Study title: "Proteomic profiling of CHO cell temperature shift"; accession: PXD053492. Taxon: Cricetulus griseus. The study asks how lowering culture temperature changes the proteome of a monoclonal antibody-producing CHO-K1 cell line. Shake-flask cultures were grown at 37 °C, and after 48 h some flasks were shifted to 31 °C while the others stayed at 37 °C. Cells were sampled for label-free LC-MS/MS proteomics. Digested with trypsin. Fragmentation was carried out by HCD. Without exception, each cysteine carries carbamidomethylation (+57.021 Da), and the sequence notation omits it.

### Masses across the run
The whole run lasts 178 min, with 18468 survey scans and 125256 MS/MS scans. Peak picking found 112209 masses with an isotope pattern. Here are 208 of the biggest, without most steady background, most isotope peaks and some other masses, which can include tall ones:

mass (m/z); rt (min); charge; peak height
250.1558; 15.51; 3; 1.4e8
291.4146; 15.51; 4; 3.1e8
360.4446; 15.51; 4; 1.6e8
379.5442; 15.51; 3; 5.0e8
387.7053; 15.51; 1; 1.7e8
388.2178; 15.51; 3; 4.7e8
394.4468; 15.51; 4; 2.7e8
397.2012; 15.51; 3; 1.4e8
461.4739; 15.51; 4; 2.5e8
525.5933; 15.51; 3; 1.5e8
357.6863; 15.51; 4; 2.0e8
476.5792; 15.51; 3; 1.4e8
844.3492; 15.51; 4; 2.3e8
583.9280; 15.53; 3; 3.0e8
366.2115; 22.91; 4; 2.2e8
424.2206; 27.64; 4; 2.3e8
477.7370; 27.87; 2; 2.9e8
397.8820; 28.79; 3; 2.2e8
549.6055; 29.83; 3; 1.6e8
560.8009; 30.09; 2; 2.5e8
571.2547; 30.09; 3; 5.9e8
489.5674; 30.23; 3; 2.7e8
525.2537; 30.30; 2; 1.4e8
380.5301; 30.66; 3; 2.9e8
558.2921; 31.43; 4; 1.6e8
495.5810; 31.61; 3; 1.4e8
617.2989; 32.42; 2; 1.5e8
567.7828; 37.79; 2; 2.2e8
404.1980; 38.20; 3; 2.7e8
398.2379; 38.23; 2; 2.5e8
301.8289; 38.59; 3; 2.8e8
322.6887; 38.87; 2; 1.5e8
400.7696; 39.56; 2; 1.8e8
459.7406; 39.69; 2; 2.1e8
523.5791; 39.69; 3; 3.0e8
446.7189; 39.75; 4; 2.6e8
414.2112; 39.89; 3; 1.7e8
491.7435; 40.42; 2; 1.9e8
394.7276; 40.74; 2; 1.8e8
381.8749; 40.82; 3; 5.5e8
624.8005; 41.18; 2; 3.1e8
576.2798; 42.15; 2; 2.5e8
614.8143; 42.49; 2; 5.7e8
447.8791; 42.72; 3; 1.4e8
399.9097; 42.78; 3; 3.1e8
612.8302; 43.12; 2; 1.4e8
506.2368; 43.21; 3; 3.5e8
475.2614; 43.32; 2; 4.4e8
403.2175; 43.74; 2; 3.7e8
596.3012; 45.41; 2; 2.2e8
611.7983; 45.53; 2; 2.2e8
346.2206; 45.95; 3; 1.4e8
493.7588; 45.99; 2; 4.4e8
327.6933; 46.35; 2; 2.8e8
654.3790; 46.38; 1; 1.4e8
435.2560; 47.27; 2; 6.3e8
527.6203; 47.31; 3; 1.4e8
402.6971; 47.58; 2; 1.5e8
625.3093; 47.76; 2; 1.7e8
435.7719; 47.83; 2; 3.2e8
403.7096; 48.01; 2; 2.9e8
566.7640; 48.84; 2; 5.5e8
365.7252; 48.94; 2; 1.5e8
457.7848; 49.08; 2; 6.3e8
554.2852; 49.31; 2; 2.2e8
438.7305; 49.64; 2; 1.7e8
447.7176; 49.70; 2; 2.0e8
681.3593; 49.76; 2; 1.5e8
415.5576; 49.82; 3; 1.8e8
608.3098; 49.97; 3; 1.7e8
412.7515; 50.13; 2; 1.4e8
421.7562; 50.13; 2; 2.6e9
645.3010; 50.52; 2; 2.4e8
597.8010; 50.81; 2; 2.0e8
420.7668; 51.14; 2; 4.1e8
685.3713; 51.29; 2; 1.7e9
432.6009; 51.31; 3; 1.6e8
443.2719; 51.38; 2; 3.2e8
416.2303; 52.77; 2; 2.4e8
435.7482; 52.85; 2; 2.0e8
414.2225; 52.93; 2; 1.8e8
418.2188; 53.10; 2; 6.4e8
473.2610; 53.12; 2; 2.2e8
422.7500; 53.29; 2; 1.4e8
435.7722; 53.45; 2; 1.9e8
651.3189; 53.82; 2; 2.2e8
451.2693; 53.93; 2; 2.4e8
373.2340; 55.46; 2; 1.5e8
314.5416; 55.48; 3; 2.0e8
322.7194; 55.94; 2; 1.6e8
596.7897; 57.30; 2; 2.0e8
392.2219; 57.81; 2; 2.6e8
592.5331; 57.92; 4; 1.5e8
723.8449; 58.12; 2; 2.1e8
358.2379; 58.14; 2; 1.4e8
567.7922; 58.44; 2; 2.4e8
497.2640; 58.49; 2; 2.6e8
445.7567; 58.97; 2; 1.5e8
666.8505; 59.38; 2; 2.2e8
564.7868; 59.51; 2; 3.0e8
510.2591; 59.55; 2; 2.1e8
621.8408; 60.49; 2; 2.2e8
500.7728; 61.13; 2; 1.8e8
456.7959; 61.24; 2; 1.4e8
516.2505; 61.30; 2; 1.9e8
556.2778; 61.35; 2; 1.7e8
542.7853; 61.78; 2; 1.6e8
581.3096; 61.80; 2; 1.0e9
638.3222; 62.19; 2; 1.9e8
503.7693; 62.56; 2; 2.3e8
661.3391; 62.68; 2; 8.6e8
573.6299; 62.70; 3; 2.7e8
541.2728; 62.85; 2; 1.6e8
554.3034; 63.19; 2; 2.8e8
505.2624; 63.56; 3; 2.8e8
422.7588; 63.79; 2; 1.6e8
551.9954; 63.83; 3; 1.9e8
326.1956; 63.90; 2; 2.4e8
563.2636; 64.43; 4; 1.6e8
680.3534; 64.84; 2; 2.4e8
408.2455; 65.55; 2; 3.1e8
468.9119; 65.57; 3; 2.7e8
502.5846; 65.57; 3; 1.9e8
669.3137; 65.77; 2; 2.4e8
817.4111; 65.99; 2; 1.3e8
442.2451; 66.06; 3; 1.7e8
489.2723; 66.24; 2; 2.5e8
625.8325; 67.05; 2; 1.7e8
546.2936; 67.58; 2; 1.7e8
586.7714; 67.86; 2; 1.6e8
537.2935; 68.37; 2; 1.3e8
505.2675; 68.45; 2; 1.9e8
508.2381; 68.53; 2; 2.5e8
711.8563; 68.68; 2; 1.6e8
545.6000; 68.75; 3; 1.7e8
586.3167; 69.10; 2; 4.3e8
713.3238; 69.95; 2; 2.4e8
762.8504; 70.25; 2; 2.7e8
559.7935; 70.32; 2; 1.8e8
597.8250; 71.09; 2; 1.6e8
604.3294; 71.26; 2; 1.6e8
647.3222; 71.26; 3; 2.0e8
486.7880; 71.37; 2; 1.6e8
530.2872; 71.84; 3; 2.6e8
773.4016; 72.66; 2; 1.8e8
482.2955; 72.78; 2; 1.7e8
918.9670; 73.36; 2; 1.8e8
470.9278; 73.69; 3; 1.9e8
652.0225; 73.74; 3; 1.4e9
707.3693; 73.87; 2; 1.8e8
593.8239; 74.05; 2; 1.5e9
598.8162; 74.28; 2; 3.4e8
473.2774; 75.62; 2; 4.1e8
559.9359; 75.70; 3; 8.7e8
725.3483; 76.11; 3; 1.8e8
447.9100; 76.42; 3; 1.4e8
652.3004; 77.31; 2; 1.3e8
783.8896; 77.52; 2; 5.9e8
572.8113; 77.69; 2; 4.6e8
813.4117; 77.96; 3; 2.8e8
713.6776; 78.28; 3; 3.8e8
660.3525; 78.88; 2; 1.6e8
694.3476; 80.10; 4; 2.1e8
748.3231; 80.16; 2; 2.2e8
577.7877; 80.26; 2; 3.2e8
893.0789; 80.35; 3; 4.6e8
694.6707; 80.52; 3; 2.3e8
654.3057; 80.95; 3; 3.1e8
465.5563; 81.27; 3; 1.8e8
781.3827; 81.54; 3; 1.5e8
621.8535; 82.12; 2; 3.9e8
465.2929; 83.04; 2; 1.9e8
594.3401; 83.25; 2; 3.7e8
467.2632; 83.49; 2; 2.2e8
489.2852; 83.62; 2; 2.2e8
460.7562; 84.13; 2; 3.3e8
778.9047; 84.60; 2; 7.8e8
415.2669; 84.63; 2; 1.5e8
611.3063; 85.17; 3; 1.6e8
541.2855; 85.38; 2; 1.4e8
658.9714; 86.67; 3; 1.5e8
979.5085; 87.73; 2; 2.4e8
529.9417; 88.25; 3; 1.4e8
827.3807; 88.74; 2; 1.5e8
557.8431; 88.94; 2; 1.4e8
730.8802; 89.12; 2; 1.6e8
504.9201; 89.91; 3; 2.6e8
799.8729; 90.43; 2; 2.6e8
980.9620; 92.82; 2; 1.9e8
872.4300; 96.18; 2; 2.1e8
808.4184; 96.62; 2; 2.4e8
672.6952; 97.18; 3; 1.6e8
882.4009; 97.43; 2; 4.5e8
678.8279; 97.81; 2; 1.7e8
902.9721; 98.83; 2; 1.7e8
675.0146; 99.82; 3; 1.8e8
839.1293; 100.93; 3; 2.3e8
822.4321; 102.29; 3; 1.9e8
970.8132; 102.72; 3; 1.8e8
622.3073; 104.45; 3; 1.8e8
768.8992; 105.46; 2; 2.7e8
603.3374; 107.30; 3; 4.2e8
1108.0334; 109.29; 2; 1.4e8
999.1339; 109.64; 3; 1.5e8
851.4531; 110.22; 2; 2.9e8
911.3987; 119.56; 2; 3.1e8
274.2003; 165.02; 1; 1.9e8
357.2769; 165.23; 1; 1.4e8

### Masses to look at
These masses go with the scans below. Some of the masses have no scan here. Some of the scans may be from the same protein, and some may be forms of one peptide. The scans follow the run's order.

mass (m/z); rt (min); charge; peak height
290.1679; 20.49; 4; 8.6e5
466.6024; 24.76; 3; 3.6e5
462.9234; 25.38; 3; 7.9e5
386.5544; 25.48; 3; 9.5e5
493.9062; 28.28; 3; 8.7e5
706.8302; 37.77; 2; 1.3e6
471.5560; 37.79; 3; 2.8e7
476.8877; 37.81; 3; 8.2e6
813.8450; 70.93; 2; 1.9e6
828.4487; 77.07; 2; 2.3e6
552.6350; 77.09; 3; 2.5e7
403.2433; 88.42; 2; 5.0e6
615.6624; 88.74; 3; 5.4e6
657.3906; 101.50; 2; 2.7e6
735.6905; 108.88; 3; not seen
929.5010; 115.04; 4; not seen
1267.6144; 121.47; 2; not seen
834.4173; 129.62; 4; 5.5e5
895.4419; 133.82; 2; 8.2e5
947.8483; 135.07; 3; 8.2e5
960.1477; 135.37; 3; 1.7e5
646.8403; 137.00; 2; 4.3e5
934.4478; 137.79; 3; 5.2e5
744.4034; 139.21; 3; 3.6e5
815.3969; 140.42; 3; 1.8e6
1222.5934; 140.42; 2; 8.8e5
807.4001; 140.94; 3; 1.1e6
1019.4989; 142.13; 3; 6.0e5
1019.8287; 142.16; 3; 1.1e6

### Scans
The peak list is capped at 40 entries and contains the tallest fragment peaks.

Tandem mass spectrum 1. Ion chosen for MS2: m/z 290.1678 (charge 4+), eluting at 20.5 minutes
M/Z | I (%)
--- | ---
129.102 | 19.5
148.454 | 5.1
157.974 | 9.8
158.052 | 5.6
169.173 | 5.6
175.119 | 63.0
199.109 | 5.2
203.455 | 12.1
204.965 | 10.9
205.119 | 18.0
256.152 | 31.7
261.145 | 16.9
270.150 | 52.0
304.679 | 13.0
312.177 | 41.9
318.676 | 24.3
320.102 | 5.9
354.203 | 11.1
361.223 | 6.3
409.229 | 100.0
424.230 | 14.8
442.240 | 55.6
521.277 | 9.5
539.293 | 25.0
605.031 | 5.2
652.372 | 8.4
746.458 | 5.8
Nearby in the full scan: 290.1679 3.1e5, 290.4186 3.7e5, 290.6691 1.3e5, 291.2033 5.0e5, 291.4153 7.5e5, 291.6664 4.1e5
Best hit: PTRPSPLPHR
Match confidence: high
Fragment assignments: {"y1": 175.119, "b2": 199.109, "y3^2": 205.119, "b5-18^2": 261.145, "b5^2": 270.150, "y2": 312.177, "b6^2": 318.676, "y9^3": 354.203, "y3": 409.229, "internal TRPS": 442.240, "b5-18": 521.277, "b5": 539.293}

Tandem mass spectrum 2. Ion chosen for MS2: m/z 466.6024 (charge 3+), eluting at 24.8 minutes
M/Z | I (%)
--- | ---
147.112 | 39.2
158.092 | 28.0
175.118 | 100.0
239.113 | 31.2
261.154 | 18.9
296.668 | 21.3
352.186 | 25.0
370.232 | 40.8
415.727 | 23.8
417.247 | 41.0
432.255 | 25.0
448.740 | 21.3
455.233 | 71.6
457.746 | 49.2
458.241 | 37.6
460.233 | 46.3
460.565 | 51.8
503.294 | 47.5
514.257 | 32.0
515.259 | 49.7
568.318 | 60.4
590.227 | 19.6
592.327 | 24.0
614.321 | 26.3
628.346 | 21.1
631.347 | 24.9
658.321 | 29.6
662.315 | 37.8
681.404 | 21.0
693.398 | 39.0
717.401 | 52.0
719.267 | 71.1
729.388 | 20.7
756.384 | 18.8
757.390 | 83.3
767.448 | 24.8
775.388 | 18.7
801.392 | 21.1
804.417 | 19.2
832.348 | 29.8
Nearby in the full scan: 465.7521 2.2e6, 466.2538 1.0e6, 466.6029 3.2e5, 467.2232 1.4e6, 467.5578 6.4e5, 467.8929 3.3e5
Best hit: GKRPSAGLQAAVSR
Match confidence: fairly high
Fragment assignments: {"y1-17": 158.092, "y1": 175.118, "y4": 432.255, "y5": 503.294, "y6-17": 614.321, "y6": 631.347, "b8": 767.448}
Probably co-isolated: KGDECELLGHNK (3+, m/z 467.22): y1 147.112, y2 261.154, y4 455.233, y5 568.318, y6 681.404, b6 719.267, b7 832.348

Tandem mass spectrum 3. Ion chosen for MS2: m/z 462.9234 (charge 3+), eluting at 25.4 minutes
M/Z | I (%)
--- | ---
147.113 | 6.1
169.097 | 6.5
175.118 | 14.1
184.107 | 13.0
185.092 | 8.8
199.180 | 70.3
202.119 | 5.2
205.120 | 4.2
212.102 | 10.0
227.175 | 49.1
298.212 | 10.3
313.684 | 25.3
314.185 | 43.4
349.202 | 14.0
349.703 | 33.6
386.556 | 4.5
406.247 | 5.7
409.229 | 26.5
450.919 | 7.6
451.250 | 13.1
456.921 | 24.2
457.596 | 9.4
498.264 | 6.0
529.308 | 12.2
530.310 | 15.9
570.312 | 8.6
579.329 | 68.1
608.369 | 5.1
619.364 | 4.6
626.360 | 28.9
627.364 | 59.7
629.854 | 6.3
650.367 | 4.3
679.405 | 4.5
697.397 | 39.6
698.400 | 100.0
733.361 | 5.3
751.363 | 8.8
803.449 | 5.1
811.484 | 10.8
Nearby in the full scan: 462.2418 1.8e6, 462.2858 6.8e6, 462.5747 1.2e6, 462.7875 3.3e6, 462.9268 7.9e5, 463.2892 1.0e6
Compared with scan 1, the neutral mass is about 229.11 Da heavier. Shared peaks include scan 1's y1, y3 and y3^2.
Best hit: QTPTRPSPLPHR
Match confidence: high
Fragment assignments: {"y1": 175.118, "a2": 202.119, "y3^2": 205.120, "b2-18": 212.102, "y10^3": 386.556, "y3": 409.229, "p-18^3": 456.921, "y10^2": 579.329, "y5": 619.364, "y11^2": 629.854, "y7": 803.449}

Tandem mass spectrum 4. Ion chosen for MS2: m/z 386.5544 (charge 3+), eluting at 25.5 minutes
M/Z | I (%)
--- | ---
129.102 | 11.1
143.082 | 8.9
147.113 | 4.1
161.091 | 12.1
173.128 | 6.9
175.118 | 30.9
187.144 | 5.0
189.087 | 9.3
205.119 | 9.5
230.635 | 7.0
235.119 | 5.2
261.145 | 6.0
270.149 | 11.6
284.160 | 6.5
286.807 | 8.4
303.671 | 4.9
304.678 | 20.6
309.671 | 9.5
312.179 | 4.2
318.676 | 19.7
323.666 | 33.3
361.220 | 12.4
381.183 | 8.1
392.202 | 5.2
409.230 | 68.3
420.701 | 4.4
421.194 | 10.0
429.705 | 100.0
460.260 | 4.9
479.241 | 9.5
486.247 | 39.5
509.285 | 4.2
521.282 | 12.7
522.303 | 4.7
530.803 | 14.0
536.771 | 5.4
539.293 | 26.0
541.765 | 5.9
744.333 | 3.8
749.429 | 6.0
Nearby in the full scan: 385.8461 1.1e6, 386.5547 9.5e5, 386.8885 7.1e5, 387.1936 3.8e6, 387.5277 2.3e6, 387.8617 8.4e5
Same neutral mass as scan 1, in a different charge state, but 5 min later. Shared peaks include scan 1's b5, b5^2, b6^2, y1, y2, y3 and y3^2.
Best hit: PTRPSPLPHR
Match confidence: high
Fragment assignments: {"y1": 175.118, "y3^2": 205.119, "b5-18^2": 261.145, "b5^2": 270.149, "b6-18^2": 309.671, "y2": 312.179, "b6^2": 318.676, "y3-17": 392.202, "y3": 409.230, "b5-18": 521.282, "y9^2": 530.803, "b5": 539.293, "b7": 749.429}

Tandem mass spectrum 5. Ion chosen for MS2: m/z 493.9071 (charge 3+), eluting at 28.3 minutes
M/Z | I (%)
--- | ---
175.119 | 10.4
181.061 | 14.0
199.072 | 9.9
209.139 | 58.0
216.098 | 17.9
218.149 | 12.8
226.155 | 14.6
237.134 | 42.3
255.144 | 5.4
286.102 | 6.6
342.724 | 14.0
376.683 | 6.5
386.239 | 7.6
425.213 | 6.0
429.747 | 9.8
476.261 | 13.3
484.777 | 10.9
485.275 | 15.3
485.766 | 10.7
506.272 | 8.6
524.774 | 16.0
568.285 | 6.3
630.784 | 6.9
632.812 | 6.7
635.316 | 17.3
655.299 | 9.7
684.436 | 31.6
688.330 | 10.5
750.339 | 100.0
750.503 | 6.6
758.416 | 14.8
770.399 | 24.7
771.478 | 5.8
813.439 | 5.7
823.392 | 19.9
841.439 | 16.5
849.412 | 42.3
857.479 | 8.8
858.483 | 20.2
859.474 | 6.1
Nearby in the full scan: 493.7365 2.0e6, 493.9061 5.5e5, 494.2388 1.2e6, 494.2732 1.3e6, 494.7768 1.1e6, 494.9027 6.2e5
Best hit: SQESPKAPTESYR
Match confidence: high
Fragment assignments: {"y1": 175.119, "b2-17": 199.072, "b2": 216.098, "y6^2": 376.683, "y3": 425.213, "y9^2": 524.774, "y10^2": 568.285, "y11^2": 632.812, "y5": 655.299, "y12-17^2": 688.330, "y7": 823.392}
Probably co-isolated: HVDEFSPR (2+, m/z 493.74): b2 237.134, y4 506.272, y5 635.316, y6 750.339, y7 849.412

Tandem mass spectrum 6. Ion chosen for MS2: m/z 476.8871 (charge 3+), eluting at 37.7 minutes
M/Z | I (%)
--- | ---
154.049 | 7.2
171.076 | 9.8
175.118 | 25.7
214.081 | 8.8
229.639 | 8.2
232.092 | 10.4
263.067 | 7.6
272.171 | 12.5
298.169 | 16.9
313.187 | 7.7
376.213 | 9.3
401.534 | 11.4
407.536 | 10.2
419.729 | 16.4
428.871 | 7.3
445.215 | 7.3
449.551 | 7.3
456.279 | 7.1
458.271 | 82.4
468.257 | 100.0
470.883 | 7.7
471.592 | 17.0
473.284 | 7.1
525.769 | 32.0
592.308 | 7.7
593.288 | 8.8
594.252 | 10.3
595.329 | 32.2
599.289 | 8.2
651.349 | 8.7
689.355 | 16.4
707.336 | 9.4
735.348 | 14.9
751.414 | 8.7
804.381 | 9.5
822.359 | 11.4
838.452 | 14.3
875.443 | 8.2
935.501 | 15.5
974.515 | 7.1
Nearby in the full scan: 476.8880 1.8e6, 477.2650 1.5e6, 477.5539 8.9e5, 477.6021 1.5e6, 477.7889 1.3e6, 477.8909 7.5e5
Best hit: SGSM(+15.99)DPSGVHPSVR
Match confidence: high
Fragment assignments: {"y1": 175.118, "b3-18": 214.081, "y4^2": 229.639, "b3": 232.092, "internal M(+15.99)D": 263.067, "y5^2": 298.169, "y7^2": 376.213, "y8^2": 419.729, "y12^3": 428.871, "y4": 458.271, "y9^2": 468.257, "p-18^3": 470.883, "y10^2": 525.769, "y5": 595.329, "y11^2": 599.289, "y7": 751.414, "y8": 838.452, "y9": 935.501}

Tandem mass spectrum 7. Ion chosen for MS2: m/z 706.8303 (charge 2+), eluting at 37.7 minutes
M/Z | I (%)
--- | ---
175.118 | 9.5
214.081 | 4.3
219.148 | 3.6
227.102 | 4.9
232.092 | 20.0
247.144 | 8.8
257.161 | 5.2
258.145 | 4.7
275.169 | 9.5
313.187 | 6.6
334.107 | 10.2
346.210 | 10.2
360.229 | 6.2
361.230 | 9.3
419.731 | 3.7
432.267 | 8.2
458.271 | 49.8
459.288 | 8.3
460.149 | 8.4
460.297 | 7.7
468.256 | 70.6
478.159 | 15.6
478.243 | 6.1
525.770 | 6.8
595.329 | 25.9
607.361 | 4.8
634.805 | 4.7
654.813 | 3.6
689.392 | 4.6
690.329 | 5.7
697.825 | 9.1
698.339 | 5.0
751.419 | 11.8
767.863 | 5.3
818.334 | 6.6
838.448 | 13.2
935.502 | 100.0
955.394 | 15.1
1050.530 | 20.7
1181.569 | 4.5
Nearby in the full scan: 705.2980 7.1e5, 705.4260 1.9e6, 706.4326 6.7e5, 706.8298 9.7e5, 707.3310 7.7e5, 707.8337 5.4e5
Relative to scan 6, the neutral mass is about 15.99 Da lighter. Recurring here: scan 6's y4, y5, y7, y8, y8^2, y9, y9^2 and y10^2.
Best hit: SGSMDPSGVHPSVR
Match confidence: high
Fragment assignments: {"y1": 175.118, "b3-18": 214.081, "b3": 232.092, "y2-17": 257.161, "internal SMD": 334.107, "y8^2": 419.731, "y4": 458.271, "b5-18": 460.149, "y9^2": 468.256, "b5": 478.159, "internal PSGVH": 478.243, "y10^2": 525.770, "y5": 595.329, "y12^2": 634.805, "p-18^2": 697.825, "y7": 751.419, "b9": 818.334, "y8": 838.448, "y9": 935.502, "b10": 955.394, "y10": 1050.530, "y11": 1181.569}

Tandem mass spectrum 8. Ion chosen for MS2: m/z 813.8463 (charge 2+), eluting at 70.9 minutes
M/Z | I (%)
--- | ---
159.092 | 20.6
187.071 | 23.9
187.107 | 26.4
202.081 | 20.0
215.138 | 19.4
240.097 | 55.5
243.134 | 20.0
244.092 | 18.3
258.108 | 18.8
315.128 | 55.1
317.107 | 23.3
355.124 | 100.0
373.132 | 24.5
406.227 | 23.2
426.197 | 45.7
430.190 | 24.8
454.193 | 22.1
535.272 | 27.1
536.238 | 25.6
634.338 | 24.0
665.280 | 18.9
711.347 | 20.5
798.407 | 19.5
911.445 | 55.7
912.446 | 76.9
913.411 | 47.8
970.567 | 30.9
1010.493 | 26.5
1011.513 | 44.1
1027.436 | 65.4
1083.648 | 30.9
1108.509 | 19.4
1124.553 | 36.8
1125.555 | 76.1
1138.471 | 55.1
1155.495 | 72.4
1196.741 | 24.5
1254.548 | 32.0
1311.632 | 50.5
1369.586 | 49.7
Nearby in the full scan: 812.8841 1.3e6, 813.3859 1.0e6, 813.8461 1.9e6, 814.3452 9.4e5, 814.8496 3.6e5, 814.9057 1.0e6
Best hit: EQDVQNTFEEMEK
Match confidence: high
Fragment assignments: {"b2-18": 240.097, "b2": 258.108, "b3-18": 355.124, "b3": 373.132, "b4-18": 454.193, "y4": 536.238, "y5": 665.280, "y8": 1027.436, "y9-17": 1138.471, "y9": 1155.495, "y10": 1254.548, "y11": 1369.586}
Probably co-isolated: ADQWNVNYVETSAK (2+, m/z 812.88): b2 187.071, b3 315.128, y4 406.227, y5 535.272, y6 634.338, y8 911.445, y10 1124.553

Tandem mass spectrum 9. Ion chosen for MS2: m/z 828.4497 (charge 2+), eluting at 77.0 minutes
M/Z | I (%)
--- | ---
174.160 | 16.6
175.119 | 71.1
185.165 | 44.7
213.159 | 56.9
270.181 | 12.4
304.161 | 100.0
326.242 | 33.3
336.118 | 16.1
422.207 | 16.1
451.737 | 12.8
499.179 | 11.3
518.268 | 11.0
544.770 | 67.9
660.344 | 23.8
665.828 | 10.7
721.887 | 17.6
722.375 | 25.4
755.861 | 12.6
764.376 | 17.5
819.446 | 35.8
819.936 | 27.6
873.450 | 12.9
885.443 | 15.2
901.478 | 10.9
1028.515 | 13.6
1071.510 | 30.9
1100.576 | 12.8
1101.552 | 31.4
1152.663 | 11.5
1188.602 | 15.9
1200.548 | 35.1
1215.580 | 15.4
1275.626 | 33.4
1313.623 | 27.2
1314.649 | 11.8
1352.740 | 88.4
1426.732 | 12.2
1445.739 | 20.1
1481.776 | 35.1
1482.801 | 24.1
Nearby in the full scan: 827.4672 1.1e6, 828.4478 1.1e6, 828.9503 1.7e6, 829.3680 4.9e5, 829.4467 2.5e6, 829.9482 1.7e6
Best hit: LVILEGELERAEER
Match confidence: high
Fragment assignments: {"y1": 175.119, "a2": 185.165, "b2": 213.159, "y2": 304.161, "b3": 326.242, "y7^2": 451.737, "y9^2": 544.770, "y5": 660.344, "y11^2": 665.828, "y12^2": 722.375, "p-18^2": 819.446, "p-17^2": 819.936, "y7-17": 885.443, "y9-17": 1071.510, "b10": 1152.663, "y10-17": 1200.548, "y11-17": 1313.623, "b12": 1352.740, "b13": 1481.776}
Probably co-isolated: VIGLSSDLQQVGGASAR (2+, m/z 829.45): b3 270.181, y6 518.268, y9 873.450, y12 1188.602, y13 1275.626, y15 1445.739

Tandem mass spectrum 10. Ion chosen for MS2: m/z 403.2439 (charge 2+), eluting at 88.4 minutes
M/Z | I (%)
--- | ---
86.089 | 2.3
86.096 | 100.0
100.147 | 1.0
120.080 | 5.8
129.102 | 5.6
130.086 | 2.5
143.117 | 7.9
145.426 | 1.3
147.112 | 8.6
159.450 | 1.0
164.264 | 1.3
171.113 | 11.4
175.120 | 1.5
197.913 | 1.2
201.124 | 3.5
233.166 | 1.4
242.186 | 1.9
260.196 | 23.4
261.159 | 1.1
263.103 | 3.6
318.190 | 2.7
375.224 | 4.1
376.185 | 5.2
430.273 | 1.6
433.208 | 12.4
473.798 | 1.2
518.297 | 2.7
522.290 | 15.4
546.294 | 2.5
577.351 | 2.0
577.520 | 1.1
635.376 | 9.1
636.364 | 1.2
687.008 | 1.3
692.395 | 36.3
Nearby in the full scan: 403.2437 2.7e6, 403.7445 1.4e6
Best hit: LGIFDIK
Match confidence: high
Fragment assignments: {"immonium L/I": 86.096, "immonium F": 120.080, "y1-18": 129.102, "y1-17": 130.086, "a2": 143.117, "y1": 147.112, "b2": 171.113, "internal IF-28": 233.166, "y2-18": 242.186, "y2": 260.196, "internal IF": 261.159, "internal FD": 263.103, "y5^2": 318.190, "y3": 375.224, "internal IFD": 376.185, "internal GIFD": 433.208, "a5": 518.297, "y4": 522.290, "b5": 546.294, "y5": 635.376, "y6": 692.395}

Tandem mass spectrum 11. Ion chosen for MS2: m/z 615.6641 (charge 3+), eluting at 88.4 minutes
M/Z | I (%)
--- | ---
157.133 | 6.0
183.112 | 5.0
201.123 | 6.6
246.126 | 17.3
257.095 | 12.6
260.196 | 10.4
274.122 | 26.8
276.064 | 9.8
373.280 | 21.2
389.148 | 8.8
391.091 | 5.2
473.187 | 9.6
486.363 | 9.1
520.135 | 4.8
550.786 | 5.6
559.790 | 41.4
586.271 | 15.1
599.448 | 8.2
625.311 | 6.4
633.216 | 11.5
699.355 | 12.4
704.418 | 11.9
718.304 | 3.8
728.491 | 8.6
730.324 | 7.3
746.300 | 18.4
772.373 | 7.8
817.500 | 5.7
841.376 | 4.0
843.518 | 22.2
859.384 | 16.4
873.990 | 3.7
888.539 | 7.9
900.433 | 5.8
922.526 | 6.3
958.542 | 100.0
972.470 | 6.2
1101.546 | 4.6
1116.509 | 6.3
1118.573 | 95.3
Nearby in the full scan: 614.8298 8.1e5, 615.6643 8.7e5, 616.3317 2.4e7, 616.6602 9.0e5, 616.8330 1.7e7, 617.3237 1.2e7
Best hit: VEKEDEVQAITTLIEK
Match confidence: fairly high
Fragment assignments: {"a2": 201.123, "y6": 704.418, "b6": 730.324, "y7": 817.500, "y8": 888.539}
Probably co-isolated: ICDDELILIK (2+, m/z 616.33): y2 260.196, b2 274.122, y3 373.280, b3 389.148, y4 486.363, y5 599.448, b5 633.216, y6 728.491, b6 746.300, y7 843.518, b7 859.384, y8 958.542, b8 972.470, y9 1118.573

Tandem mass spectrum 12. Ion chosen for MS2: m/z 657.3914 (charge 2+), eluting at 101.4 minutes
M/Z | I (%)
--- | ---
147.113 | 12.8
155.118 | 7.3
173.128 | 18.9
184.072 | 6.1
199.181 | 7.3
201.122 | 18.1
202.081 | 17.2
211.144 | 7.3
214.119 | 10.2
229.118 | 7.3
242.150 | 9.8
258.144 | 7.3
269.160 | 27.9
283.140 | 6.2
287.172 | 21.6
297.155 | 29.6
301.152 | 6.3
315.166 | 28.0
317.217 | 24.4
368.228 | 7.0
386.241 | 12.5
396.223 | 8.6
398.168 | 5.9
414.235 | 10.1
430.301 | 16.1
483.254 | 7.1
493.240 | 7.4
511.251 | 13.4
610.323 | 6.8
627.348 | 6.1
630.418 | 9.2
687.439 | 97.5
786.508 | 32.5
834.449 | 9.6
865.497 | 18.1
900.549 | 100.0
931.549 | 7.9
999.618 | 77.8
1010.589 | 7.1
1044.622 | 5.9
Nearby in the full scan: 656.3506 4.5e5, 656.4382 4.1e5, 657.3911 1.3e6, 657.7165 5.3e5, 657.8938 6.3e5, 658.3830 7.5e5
Best hit: GGSIVNVGSIIGLK
Match confidence: high
Fragment assignments: {"y1": 147.113, "internal SI-28": 173.128, "b3-18": 184.072, "internal SI": 201.122, "b3": 202.081, "internal VN": 214.119, "internal GSI": 258.144, "a4": 287.172, "b4-18": 297.155, "b4": 315.166, "y3": 317.217, "a5": 386.241, "b5-18": 396.223, "b5": 414.235, "y4": 430.301, "b6-17": 511.251, "b7-17": 610.323, "b7": 627.348, "y6": 630.418, "y7": 687.439, "y8": 786.508, "y9": 900.549, "y10": 999.618}

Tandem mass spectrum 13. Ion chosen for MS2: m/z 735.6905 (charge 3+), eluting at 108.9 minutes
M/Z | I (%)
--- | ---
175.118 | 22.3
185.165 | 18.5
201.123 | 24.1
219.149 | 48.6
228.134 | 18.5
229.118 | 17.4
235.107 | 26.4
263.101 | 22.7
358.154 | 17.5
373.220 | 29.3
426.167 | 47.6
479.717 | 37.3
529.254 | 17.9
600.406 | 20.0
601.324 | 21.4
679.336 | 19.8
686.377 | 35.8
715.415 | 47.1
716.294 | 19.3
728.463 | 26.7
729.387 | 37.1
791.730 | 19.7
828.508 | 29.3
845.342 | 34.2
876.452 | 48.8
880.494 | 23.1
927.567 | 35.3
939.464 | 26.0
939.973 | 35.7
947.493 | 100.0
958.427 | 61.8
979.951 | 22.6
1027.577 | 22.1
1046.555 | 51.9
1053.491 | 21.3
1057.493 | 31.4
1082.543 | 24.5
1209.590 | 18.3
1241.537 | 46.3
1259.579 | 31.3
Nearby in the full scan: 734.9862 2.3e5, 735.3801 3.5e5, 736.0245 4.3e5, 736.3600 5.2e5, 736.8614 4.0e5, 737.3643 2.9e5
Best hit: VFEDVHDDFCNVQNILLK
Match confidence: low
Fragment assignments: {"a2": 219.149, "y5": 600.406, "y6": 728.463, "y16^2": 979.951, "y17^2": 1053.491}
Probably co-isolated: DFYVAFQDLPTR (2+, m/z 736.36): y1 175.118, b2 263.101, y3 373.220, b3 426.167, y6 729.387, y7 876.452, y8 947.493

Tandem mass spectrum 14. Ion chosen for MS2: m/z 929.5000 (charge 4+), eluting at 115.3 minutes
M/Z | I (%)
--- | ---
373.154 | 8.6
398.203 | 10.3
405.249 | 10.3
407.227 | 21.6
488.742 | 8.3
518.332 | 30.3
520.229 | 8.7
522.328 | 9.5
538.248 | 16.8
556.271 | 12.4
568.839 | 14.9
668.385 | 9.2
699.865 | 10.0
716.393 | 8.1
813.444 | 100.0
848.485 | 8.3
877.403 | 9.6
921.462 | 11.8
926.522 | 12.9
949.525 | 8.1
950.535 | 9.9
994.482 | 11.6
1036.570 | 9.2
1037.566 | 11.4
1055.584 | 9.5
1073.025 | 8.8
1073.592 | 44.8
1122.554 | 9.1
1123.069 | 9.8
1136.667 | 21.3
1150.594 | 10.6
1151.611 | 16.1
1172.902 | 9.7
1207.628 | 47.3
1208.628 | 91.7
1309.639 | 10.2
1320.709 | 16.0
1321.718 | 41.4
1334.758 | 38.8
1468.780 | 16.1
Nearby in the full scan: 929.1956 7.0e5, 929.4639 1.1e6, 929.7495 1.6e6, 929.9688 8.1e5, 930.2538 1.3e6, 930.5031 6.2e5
Best hit: ASPATQPPPLLPPSATGPDATVVGSAPTPLLPPSATAAAK
Match confidence: low
Fragment assignments: {"internal PATQ": 398.203, "internal PPPL": 405.249, "y9^2": 407.227, "internal PPPLL": 518.332, "internal PTPLL": 522.328, "b6": 556.271, "y12^2": 568.839, "y8": 716.393, "y9": 813.444, "y10": 926.522, "b11-18": 1055.584, "b11": 1073.592, "y12": 1136.667, "y29^2": 1321.718, "y14": 1334.758}
Probably co-isolated: MASTFIGNSTAIQELFK (2+, m/z 929.47): y7 848.485, y9 1036.570, y11 1207.628, y12 1320.709

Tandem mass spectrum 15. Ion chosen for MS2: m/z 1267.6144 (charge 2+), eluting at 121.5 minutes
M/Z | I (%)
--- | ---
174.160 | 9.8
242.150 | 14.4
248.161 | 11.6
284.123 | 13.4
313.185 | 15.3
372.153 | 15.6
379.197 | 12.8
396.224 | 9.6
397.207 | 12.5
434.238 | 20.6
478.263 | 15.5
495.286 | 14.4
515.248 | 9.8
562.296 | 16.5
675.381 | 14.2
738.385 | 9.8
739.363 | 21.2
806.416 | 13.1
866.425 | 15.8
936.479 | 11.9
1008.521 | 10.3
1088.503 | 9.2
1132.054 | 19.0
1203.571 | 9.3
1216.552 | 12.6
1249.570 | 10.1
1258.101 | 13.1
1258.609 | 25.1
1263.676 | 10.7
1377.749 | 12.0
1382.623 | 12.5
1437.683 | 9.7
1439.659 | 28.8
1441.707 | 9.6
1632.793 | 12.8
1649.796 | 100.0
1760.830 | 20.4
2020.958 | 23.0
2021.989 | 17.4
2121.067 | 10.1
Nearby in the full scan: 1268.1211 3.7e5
Best hit: QLATVNEQPLGNGFEEMIQWTK isolated at M+1
Match confidence: high
Fragment assignments: {"b2": 242.150, "y2": 248.161, "b3": 313.185, "internal NEQ": 372.153, "b4-18": 396.224, "b4-17": 397.207, "y3": 434.238, "b5-18": 495.286, "y4": 562.296, "y5": 675.381, "b7-18": 738.385, "b7-17": 739.363, "y6": 806.416, "b8-18": 866.425, "p-18^2": 1258.101, "p-17^2": 1258.609, "y11": 1382.623, "y12": 1439.659, "y14-17": 1632.793, "y14": 1649.796, "y15-17": 1760.830, "y17": 2020.958}

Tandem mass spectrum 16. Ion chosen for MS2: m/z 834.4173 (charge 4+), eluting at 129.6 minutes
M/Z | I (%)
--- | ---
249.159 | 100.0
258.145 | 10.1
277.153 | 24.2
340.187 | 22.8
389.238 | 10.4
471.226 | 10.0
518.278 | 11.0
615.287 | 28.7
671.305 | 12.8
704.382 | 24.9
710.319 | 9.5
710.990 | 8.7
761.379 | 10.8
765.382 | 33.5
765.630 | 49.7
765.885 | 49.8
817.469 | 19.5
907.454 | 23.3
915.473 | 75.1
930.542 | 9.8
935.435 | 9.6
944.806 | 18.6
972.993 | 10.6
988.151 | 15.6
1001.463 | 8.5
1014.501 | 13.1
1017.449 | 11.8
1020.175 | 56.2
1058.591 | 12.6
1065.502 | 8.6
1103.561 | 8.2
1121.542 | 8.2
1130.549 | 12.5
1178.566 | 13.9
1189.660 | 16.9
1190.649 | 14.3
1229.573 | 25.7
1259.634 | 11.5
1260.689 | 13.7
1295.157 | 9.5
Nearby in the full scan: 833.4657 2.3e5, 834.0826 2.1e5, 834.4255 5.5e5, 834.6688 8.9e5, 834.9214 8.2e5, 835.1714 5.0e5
Best hit: YLPELMAEKDSLDPSFTHAMQLLSVEIEK
Match confidence: fairly high
Fragment assignments: {"a2": 249.159, "y2-18": 258.145, "b2": 277.153, "internal LPE": 340.187, "y3": 389.238, "internal PELM": 471.226, "y4": 518.278, "internal PELMAE": 671.305, "y6": 704.382, "y27^4": 765.382, "y27^4 M+1": 765.630, "y27^4 M+2": 765.885, "y7": 817.469, "y16^2": 915.473, "y8": 930.542, "y25^3": 944.806, "y17^2": 972.993, "y27^3": 1020.175, "y9": 1058.591, "y20-18^2": 1121.542, "y20^2": 1130.549, "y10": 1189.660, "y11": 1260.689}

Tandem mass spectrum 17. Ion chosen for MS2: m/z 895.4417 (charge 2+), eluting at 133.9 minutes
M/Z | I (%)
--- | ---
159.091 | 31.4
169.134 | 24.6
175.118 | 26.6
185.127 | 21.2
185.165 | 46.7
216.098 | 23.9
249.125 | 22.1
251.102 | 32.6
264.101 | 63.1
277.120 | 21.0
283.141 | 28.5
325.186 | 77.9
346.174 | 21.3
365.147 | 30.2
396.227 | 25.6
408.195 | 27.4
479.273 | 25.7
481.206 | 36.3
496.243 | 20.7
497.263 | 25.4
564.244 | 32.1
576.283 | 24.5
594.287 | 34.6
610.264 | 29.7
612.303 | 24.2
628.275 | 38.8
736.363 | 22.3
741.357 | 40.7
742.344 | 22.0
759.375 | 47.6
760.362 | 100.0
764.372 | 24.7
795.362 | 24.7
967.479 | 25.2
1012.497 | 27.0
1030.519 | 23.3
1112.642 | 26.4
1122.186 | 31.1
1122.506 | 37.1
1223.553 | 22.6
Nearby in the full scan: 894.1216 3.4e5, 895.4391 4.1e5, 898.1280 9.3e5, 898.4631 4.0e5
Best hit: ISYFTFIGTPVQATNM
Match confidence: fairly high
Fragment assignments: {"y2": 264.101, "internal PVQ": 325.186, "b3-18": 346.174, "y3": 365.147, "internal PVQA": 396.227, "y5": 564.244, "b5-18": 594.287, "b5": 612.303, "b6-18": 741.357, "y7-18": 742.344, "b6": 759.375, "y7": 760.362, "b9-18": 1012.497, "b9": 1030.519}

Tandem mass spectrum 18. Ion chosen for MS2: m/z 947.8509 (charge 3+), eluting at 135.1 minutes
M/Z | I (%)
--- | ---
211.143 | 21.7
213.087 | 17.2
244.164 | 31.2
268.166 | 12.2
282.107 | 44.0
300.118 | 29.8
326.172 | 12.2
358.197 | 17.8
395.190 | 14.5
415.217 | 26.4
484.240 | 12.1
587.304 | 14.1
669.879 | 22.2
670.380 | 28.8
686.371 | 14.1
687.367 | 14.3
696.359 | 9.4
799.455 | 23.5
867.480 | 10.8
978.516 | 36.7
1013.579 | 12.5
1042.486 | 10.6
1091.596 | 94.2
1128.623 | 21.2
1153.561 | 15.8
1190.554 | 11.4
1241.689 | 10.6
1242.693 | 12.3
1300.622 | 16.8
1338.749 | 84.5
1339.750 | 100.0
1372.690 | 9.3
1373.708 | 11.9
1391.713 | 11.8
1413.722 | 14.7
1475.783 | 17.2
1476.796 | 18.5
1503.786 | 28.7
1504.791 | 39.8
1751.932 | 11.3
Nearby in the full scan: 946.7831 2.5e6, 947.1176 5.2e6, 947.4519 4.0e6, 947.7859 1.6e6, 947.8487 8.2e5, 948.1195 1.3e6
Best hit: GNNIRYFILPDSLPLDTLLVDVEPK
Match confidence: fairly high
Fragment assignments: {"internal LP": 211.143, "internal PD": 213.087, "y2": 244.164, "internal PDS-18": 282.107, "internal PDS": 300.118, "internal LPD": 326.172, "y5": 587.304, "y12^2": 669.879, "y12^2 M+1": 670.380, "y6": 686.371, "y7": 799.455, "b8": 978.516, "y9": 1013.579, "b9": 1091.596, "y10": 1128.623, "y11": 1241.689, "y11 M+1": 1242.693, "y12": 1338.749, "y12 M+1": 1339.750, "b12-18": 1372.690, "b13": 1503.786, "b13 M+1": 1504.791}

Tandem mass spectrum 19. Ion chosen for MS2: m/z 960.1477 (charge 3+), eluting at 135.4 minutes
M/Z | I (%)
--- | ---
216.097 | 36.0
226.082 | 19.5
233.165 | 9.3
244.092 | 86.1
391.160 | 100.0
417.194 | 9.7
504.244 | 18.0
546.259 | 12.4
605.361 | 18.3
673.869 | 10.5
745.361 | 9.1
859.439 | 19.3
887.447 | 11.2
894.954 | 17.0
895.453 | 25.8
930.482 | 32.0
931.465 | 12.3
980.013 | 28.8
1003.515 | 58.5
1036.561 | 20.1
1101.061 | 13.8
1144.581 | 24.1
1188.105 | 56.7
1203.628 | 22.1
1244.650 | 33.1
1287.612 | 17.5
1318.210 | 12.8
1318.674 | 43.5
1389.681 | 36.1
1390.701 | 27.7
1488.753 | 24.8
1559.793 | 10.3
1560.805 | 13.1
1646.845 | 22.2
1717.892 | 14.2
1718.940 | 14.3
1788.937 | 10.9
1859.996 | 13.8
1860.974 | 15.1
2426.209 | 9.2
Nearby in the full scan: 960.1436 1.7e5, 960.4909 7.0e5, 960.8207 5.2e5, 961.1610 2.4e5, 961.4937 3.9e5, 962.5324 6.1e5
Best hit: NEFLSSELVAAASAVADSLPWDKQTTK
Match confidence: high
Fragment assignments: {"a2": 216.097, "b2-18": 226.082, "b2": 244.092, "b3": 391.160, "internal LSSE": 417.194, "b4": 504.244, "y5": 605.361, "y16^2": 859.439, "y17^2": 894.954, "y17^2 M+1": 895.453, "y18^2": 930.482, "y19^2": 980.013, "y8": 1003.515, "y20^2": 1036.561, "y21^2": 1101.061, "y22^2": 1144.581, "y23^2": 1188.105, "y10": 1203.628, "y24^2": 1244.650, "y25^2": 1318.210, "y11": 1318.674, "y12": 1389.681, "b14": 1390.701, "y13": 1488.753, "y14": 1559.793, "b16": 1560.805, "y15": 1646.845, "y16": 1717.892, "y17": 1788.937}

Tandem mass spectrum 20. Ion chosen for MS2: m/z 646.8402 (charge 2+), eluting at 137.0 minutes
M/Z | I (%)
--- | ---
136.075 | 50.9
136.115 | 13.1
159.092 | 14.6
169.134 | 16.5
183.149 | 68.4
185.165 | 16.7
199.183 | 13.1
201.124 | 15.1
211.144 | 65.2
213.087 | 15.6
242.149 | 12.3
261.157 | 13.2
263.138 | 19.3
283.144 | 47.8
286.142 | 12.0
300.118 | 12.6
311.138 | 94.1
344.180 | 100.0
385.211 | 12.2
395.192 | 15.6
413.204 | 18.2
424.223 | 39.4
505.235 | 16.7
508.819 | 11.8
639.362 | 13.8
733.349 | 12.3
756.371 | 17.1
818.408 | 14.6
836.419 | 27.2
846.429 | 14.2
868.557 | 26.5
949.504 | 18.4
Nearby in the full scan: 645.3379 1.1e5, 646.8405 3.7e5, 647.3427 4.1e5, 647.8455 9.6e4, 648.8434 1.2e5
Best hit: YFILPDSLPLD
Match confidence: high
Fragment assignments: {"immonium Y": 136.075, "internal LP-28": 183.149, "internal SL": 201.124, "internal LP": 211.144, "internal PD": 213.087, "a2": 283.144, "internal PDS": 300.118, "b2": 311.138, "y3": 344.180, "internal LPDS": 413.204, "b3": 424.223, "y7": 756.371, "b7-18": 818.408, "b7": 836.419, "b8": 949.504}

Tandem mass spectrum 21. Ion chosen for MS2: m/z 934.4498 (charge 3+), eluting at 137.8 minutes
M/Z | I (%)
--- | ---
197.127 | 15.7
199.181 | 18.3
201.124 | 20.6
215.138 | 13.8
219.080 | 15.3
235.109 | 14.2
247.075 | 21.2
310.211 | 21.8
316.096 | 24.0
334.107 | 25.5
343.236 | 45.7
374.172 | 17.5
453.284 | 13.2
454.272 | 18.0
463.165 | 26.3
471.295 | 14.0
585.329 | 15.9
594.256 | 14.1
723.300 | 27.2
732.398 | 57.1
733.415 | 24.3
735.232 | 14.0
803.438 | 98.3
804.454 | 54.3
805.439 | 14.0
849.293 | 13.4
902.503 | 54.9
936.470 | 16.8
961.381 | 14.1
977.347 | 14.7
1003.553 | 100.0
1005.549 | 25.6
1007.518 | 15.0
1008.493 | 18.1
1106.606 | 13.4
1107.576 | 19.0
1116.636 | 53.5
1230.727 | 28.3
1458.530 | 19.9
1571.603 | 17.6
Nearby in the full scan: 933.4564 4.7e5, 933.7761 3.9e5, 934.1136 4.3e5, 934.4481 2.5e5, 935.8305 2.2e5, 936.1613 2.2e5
Best hit: DMSFLESDCDEQLLITVAFNQPVK isolated at M+2
Match confidence: high
Fragment assignments: {"internal PV": 197.127, "internal TV": 201.124, "internal IT": 215.138, "a2": 219.080, "internal SF": 235.109, "b2": 247.075, "b3-18": 316.096, "b3": 334.107, "y3": 343.236, "y4-17": 454.272, "b4-18": 463.165, "y4": 471.295, "y5": 585.329, "b5": 594.256, "b6": 723.300, "y6": 732.398, "y7": 803.438, "y8": 902.503, "y9": 1003.553, "y10": 1116.636}

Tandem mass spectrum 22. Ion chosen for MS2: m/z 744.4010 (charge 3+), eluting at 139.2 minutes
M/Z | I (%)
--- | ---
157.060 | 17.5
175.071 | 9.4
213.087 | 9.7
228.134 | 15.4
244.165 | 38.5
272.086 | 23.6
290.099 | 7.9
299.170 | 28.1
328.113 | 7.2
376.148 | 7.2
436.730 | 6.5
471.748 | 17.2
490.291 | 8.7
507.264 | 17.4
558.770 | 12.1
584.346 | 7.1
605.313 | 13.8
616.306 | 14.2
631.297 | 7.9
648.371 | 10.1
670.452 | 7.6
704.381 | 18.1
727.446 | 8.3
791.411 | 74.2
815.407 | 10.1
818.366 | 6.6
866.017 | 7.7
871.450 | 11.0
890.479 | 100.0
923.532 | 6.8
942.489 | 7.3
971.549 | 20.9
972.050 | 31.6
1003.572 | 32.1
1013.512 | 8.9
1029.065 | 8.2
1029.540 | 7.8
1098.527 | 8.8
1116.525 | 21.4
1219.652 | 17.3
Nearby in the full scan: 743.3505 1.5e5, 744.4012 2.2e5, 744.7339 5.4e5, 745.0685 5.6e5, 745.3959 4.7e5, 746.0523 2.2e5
Best hit: SSDPDYLAAVDKWLTVLLPK
Match confidence: fairly high
Fragment assignments: {"b2-18": 157.060, "b2": 175.071, "y2": 244.165, "b3-18": 272.086, "b3": 290.099, "internal DPD": 328.113, "internal PDY": 376.148, "y6": 670.452, "y13^2": 727.446, "y17^2": 971.549, "y17^2 M+1": 972.050, "y18^2": 1029.065}

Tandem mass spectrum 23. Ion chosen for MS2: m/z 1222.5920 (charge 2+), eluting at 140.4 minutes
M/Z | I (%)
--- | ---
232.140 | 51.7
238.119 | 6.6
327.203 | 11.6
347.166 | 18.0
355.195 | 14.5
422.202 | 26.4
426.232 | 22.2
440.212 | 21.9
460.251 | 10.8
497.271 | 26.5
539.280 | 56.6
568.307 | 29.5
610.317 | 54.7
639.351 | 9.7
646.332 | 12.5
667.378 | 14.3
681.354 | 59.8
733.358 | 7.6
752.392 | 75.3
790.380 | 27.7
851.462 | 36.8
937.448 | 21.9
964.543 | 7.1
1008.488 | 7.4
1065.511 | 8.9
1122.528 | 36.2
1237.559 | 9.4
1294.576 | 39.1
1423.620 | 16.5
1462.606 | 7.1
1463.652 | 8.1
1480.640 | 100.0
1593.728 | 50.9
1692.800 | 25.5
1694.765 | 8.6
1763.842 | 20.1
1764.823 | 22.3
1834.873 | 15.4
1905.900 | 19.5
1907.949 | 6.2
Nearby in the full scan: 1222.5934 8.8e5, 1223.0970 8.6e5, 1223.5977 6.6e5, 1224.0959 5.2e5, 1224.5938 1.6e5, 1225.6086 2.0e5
Best hit: (+42.01)-AAPTGVAAAVLGEGDGGAFGSWLDGR
Match confidence: high
Fragment assignments: {"y2": 232.140, "y3": 347.166, "internal PTGV": 355.195, "b5-18": 422.202, "internal PTGVA": 426.232, "b5": 440.212, "y4": 460.251, "internal PTGVAA": 497.271, "b6": 539.280, "b7": 610.317, "y5": 646.332, "b8": 681.354, "y6": 733.358, "b9": 752.392, "y7": 790.380, "b10": 851.462, "y8": 937.448, "b11": 964.543, "y9": 1008.488, "y10": 1065.511, "y11": 1122.528, "y12": 1237.559, "y13": 1294.576, "y14": 1423.620, "y15": 1480.640, "y16": 1593.728, "y17": 1692.800, "y18": 1763.842, "y19": 1834.873, "y20": 1905.900}

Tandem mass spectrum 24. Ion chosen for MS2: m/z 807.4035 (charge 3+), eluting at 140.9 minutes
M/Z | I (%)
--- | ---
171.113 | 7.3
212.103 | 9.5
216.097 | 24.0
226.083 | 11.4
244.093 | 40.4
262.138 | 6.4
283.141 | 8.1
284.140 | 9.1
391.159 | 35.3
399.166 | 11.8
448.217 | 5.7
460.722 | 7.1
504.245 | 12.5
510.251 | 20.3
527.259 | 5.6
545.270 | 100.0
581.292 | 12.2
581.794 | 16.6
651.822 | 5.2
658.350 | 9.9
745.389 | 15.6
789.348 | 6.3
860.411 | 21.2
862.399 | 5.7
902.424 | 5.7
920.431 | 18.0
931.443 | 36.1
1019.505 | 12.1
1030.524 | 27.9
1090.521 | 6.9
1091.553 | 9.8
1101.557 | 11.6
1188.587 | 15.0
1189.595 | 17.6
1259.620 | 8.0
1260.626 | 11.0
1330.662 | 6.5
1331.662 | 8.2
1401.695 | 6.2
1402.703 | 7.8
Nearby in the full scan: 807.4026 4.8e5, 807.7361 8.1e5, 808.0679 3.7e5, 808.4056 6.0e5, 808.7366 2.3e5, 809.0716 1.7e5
Compared with scan 19, the neutral mass is about 458.23 Da lighter. Recurring here: that scan's b2, b3 and b4. Moved by the same mass: scan 19's y8 to 545.270 (y4 here), y10 to 745.389 (y6 here), y12 to 931.443 (y8 here), y13 to 1030.524 (y9 here), y14 to 1101.557 (y10 here).
Best hit: NEFLSSELVAAASAVADSLPWDK
Match confidence: high
Fragment assignments: {"internal VA": 171.113, "a2": 216.097, "b2-18": 226.083, "b2": 244.093, "y2": 262.138, "internal PW": 284.140, "b3": 391.159, "internal PWD": 399.166, "y3": 448.217, "b4": 504.245, "y4-18": 527.259, "y4": 545.270, "y5": 658.350, "y6": 745.389, "b7-18": 789.348, "y7": 860.411, "b8-18": 902.424, "b8": 920.431, "y8": 931.443, "b9": 1019.505, "y9": 1030.524, "b10": 1090.521, "y10": 1101.557, "y11": 1188.587, "y11 M+1": 1189.595, "y12": 1259.620, "y12 M+1": 1260.626, "y13": 1330.662, "y13 M+1": 1331.662, "y14": 1401.695, "y14 M+1": 1402.703}

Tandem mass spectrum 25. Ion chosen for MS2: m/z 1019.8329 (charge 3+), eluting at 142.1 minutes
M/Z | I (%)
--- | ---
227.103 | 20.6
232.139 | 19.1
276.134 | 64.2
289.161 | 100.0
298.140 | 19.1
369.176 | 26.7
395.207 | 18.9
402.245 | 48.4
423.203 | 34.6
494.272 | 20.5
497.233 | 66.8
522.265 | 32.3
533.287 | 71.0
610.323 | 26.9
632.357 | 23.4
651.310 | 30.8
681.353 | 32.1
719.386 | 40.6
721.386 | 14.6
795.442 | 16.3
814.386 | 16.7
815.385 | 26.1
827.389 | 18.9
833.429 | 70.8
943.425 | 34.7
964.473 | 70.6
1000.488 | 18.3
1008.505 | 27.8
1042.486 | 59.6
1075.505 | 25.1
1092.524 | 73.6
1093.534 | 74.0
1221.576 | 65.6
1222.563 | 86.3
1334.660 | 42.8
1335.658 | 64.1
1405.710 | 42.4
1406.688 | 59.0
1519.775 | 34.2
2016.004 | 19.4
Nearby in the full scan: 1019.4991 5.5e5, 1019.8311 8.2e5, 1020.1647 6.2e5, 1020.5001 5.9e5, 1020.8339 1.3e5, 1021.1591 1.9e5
Best hit: GFAFVEYEVPEAAQLALEQMNSVMLGGR isolated at M+1
Match confidence: medium
Other candidates: GFAFVEYEVPEAAQ(+0.98)LALEQMNSVMLGGR [very low]
Fragment assignments (best match): {"internal PE": 227.103, "y2": 232.139, "b3": 276.134, "y3": 289.161, "internal PEA": 298.140, "internal PEAA": 369.176, "a4": 395.207, "y4": 402.245, "b4": 423.203, "internal PEAAQ": 497.233, "b5": 522.265, "y5": 533.287, "internal PEAAQL": 610.323, "y6": 632.357, "b6": 651.310, "y7": 719.386, "b7": 814.386, "b7 M+1": 815.385, "y8": 833.429, "b8": 943.425, "y9": 964.473, "y27^3": 1000.488, "b9": 1042.486, "y10-17": 1075.505, "y10": 1092.524, "y10 M+1": 1093.534, "y11": 1221.576, "y12": 1334.660, "y12 M+1": 1335.658, "y13": 1405.710}

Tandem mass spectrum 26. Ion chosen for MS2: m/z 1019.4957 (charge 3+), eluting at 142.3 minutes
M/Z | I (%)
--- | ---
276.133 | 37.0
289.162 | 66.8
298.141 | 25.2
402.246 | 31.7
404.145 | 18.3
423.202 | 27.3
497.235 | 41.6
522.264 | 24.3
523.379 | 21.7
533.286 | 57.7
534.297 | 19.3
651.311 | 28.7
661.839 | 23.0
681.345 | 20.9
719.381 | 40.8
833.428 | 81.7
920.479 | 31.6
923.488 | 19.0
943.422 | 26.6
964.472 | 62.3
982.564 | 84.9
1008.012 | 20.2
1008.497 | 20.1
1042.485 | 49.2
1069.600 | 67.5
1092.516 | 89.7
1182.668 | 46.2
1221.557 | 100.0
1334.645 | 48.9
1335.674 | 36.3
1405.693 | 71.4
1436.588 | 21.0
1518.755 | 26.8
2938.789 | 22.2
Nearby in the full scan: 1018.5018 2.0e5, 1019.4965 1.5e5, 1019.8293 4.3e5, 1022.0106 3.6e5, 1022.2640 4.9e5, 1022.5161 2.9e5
Best hit: GFAFVEYEVPEAAQLALEQMNSVMLGGR
Match confidence: high
Fragment assignments: {"b3": 276.133, "y3": 289.162, "internal PEA": 298.141, "y4": 402.246, "b4": 423.202, "internal PEAAQ": 497.235, "b5": 522.264, "y5": 533.286, "b6": 651.311, "y7": 719.381, "y8": 833.428, "b8": 943.422, "y9": 964.472, "y19^2": 1008.012, "b9": 1042.485, "y10": 1092.516, "y11": 1221.557, "y12": 1334.645, "y13": 1405.693, "y14": 1518.755}

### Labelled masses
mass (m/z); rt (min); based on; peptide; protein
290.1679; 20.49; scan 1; PTRPSPLPHR; Khdrbs1
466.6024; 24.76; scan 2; GKRPSAGLQAAVSR; Mrps31
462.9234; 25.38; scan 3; QTPTRPSPLPHR; Khdrbs1
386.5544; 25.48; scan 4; PTRPSPLPHR; Khdrbs1
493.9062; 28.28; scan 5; SQESPKAPTESYR; Protein FAM162A (A0A9J7JGD7)
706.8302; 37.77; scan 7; SGSMDPSGVHPSVR; Khdrbs1
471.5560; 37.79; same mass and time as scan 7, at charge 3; SGSMDPSGVHPSVR; Khdrbs1
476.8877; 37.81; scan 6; SGSM(+15.99)DPSGVHPSVR; Khdrbs1
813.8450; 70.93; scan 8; EQDVQNTFEEMEK; Cbr4
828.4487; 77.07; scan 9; LVILEGELERAEER; Tpm4
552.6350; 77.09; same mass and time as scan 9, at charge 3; LVILEGELERAEER; Tpm4
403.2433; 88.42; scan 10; LGIFDIK; Mrps31
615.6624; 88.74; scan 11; VEKEDEVQAITTLIEK; Coiled-coil domain-containing protein 43 (A0A8C2MJV5)
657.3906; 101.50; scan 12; GGSIVNVGSIIGLK; Cbr4
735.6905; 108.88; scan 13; VFEDVHDDFCNVQNILLK (uncertain); Gcfc2, if the peptide is right
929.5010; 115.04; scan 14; ASPATQPPPLLPPSATGPDATVVGSAPTPLLPPSATAAAK (uncertain); Khdrbs1, if the peptide is right
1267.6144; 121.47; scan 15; QLATVNEQPLGNGFEEMIQWTK isolated at M+1; Mrps31
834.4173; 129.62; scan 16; YLPELMAEKDSLDPSFTHAMQLLSVEIEK; Khdrbs1
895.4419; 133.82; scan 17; ISYFTFIGTPVQATNM; Txnl1
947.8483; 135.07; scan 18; GNNIRYFILPDSLPLDTLLVDVEPK; Snrpd1
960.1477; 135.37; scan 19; NEFLSSELVAAASAVADSLPWDKQTTK; Mrps31
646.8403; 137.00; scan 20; YFILPDSLPLD; Snrpd1
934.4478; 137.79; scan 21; DMSFLESDCDEQLLITVAFNQPVK isolated at M+2; Txnl1
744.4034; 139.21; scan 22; SSDPDYLAAVDKWLTVLLPK; Glb1
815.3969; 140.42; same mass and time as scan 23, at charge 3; (+42.01)-AAPTGVAAAVLGEGDGGAFGSWLDGR; Coiled-coil domain-containing protein 43 (A0A8C2MJV5)
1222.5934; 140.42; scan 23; (+42.01)-AAPTGVAAAVLGEGDGGAFGSWLDGR; Coiled-coil domain-containing protein 43 (A0A8C2MJV5)
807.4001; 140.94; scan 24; NEFLSSELVAAASAVADSLPWDK; Mrps31
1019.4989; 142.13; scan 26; GFAFVEYEVPEAAQLALEQMNSVMLGGR; Puf60
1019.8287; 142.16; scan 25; GFAFVEYEVPEAAQLALEQMNSVMLGGR isolated at M+1 (modification uncertain); Puf60

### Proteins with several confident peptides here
- Scans 1, 3, 4, 6, 7 and 16: 4 peptides of KH domain-containing, RNA-binding, signal transduction-associated protein 1 (Khdrbs1, G3H953). These scans cover residues 18-43 and 103-131 of its 443 residues. Scan 14 may belong here too.
- Scans 2, 10, 15, 19 and 24: 5 peptides of Small ribosomal subunit protein mS31 (Mrps31, A0A061IIF5). These scans cover residues 113-126, 139-165, 248-254 and 277-298 of its 387 residues.
- Scans 8 and 12: 2 peptides of 3-oxoacyl-[acyl-carrier-protein] reductase (Cbr4, G3H3B9). These scans cover residues 60-72 and 126-139 of its 236 residues.
- Scans 11 and 23: 2 peptides of Coiled-coil domain-containing protein 43 (A0A8C2MJV5). These scans cover residues 2-27 and 92-107 of its 223 residues.
- Scans 17 and 21: 2 peptides of Thioredoxin-like protein 1 (Txnl1, A0A061ID82). These scans cover residues 153-176 and 260-275 of its 289 residues.
- Scans 18 and 20: 2 peptides of Small nuclear ribonucleoprotein Sm D1 (Snrpd1, A0A8C2MQG7). These scans cover residues 66-90 of its 123 residues.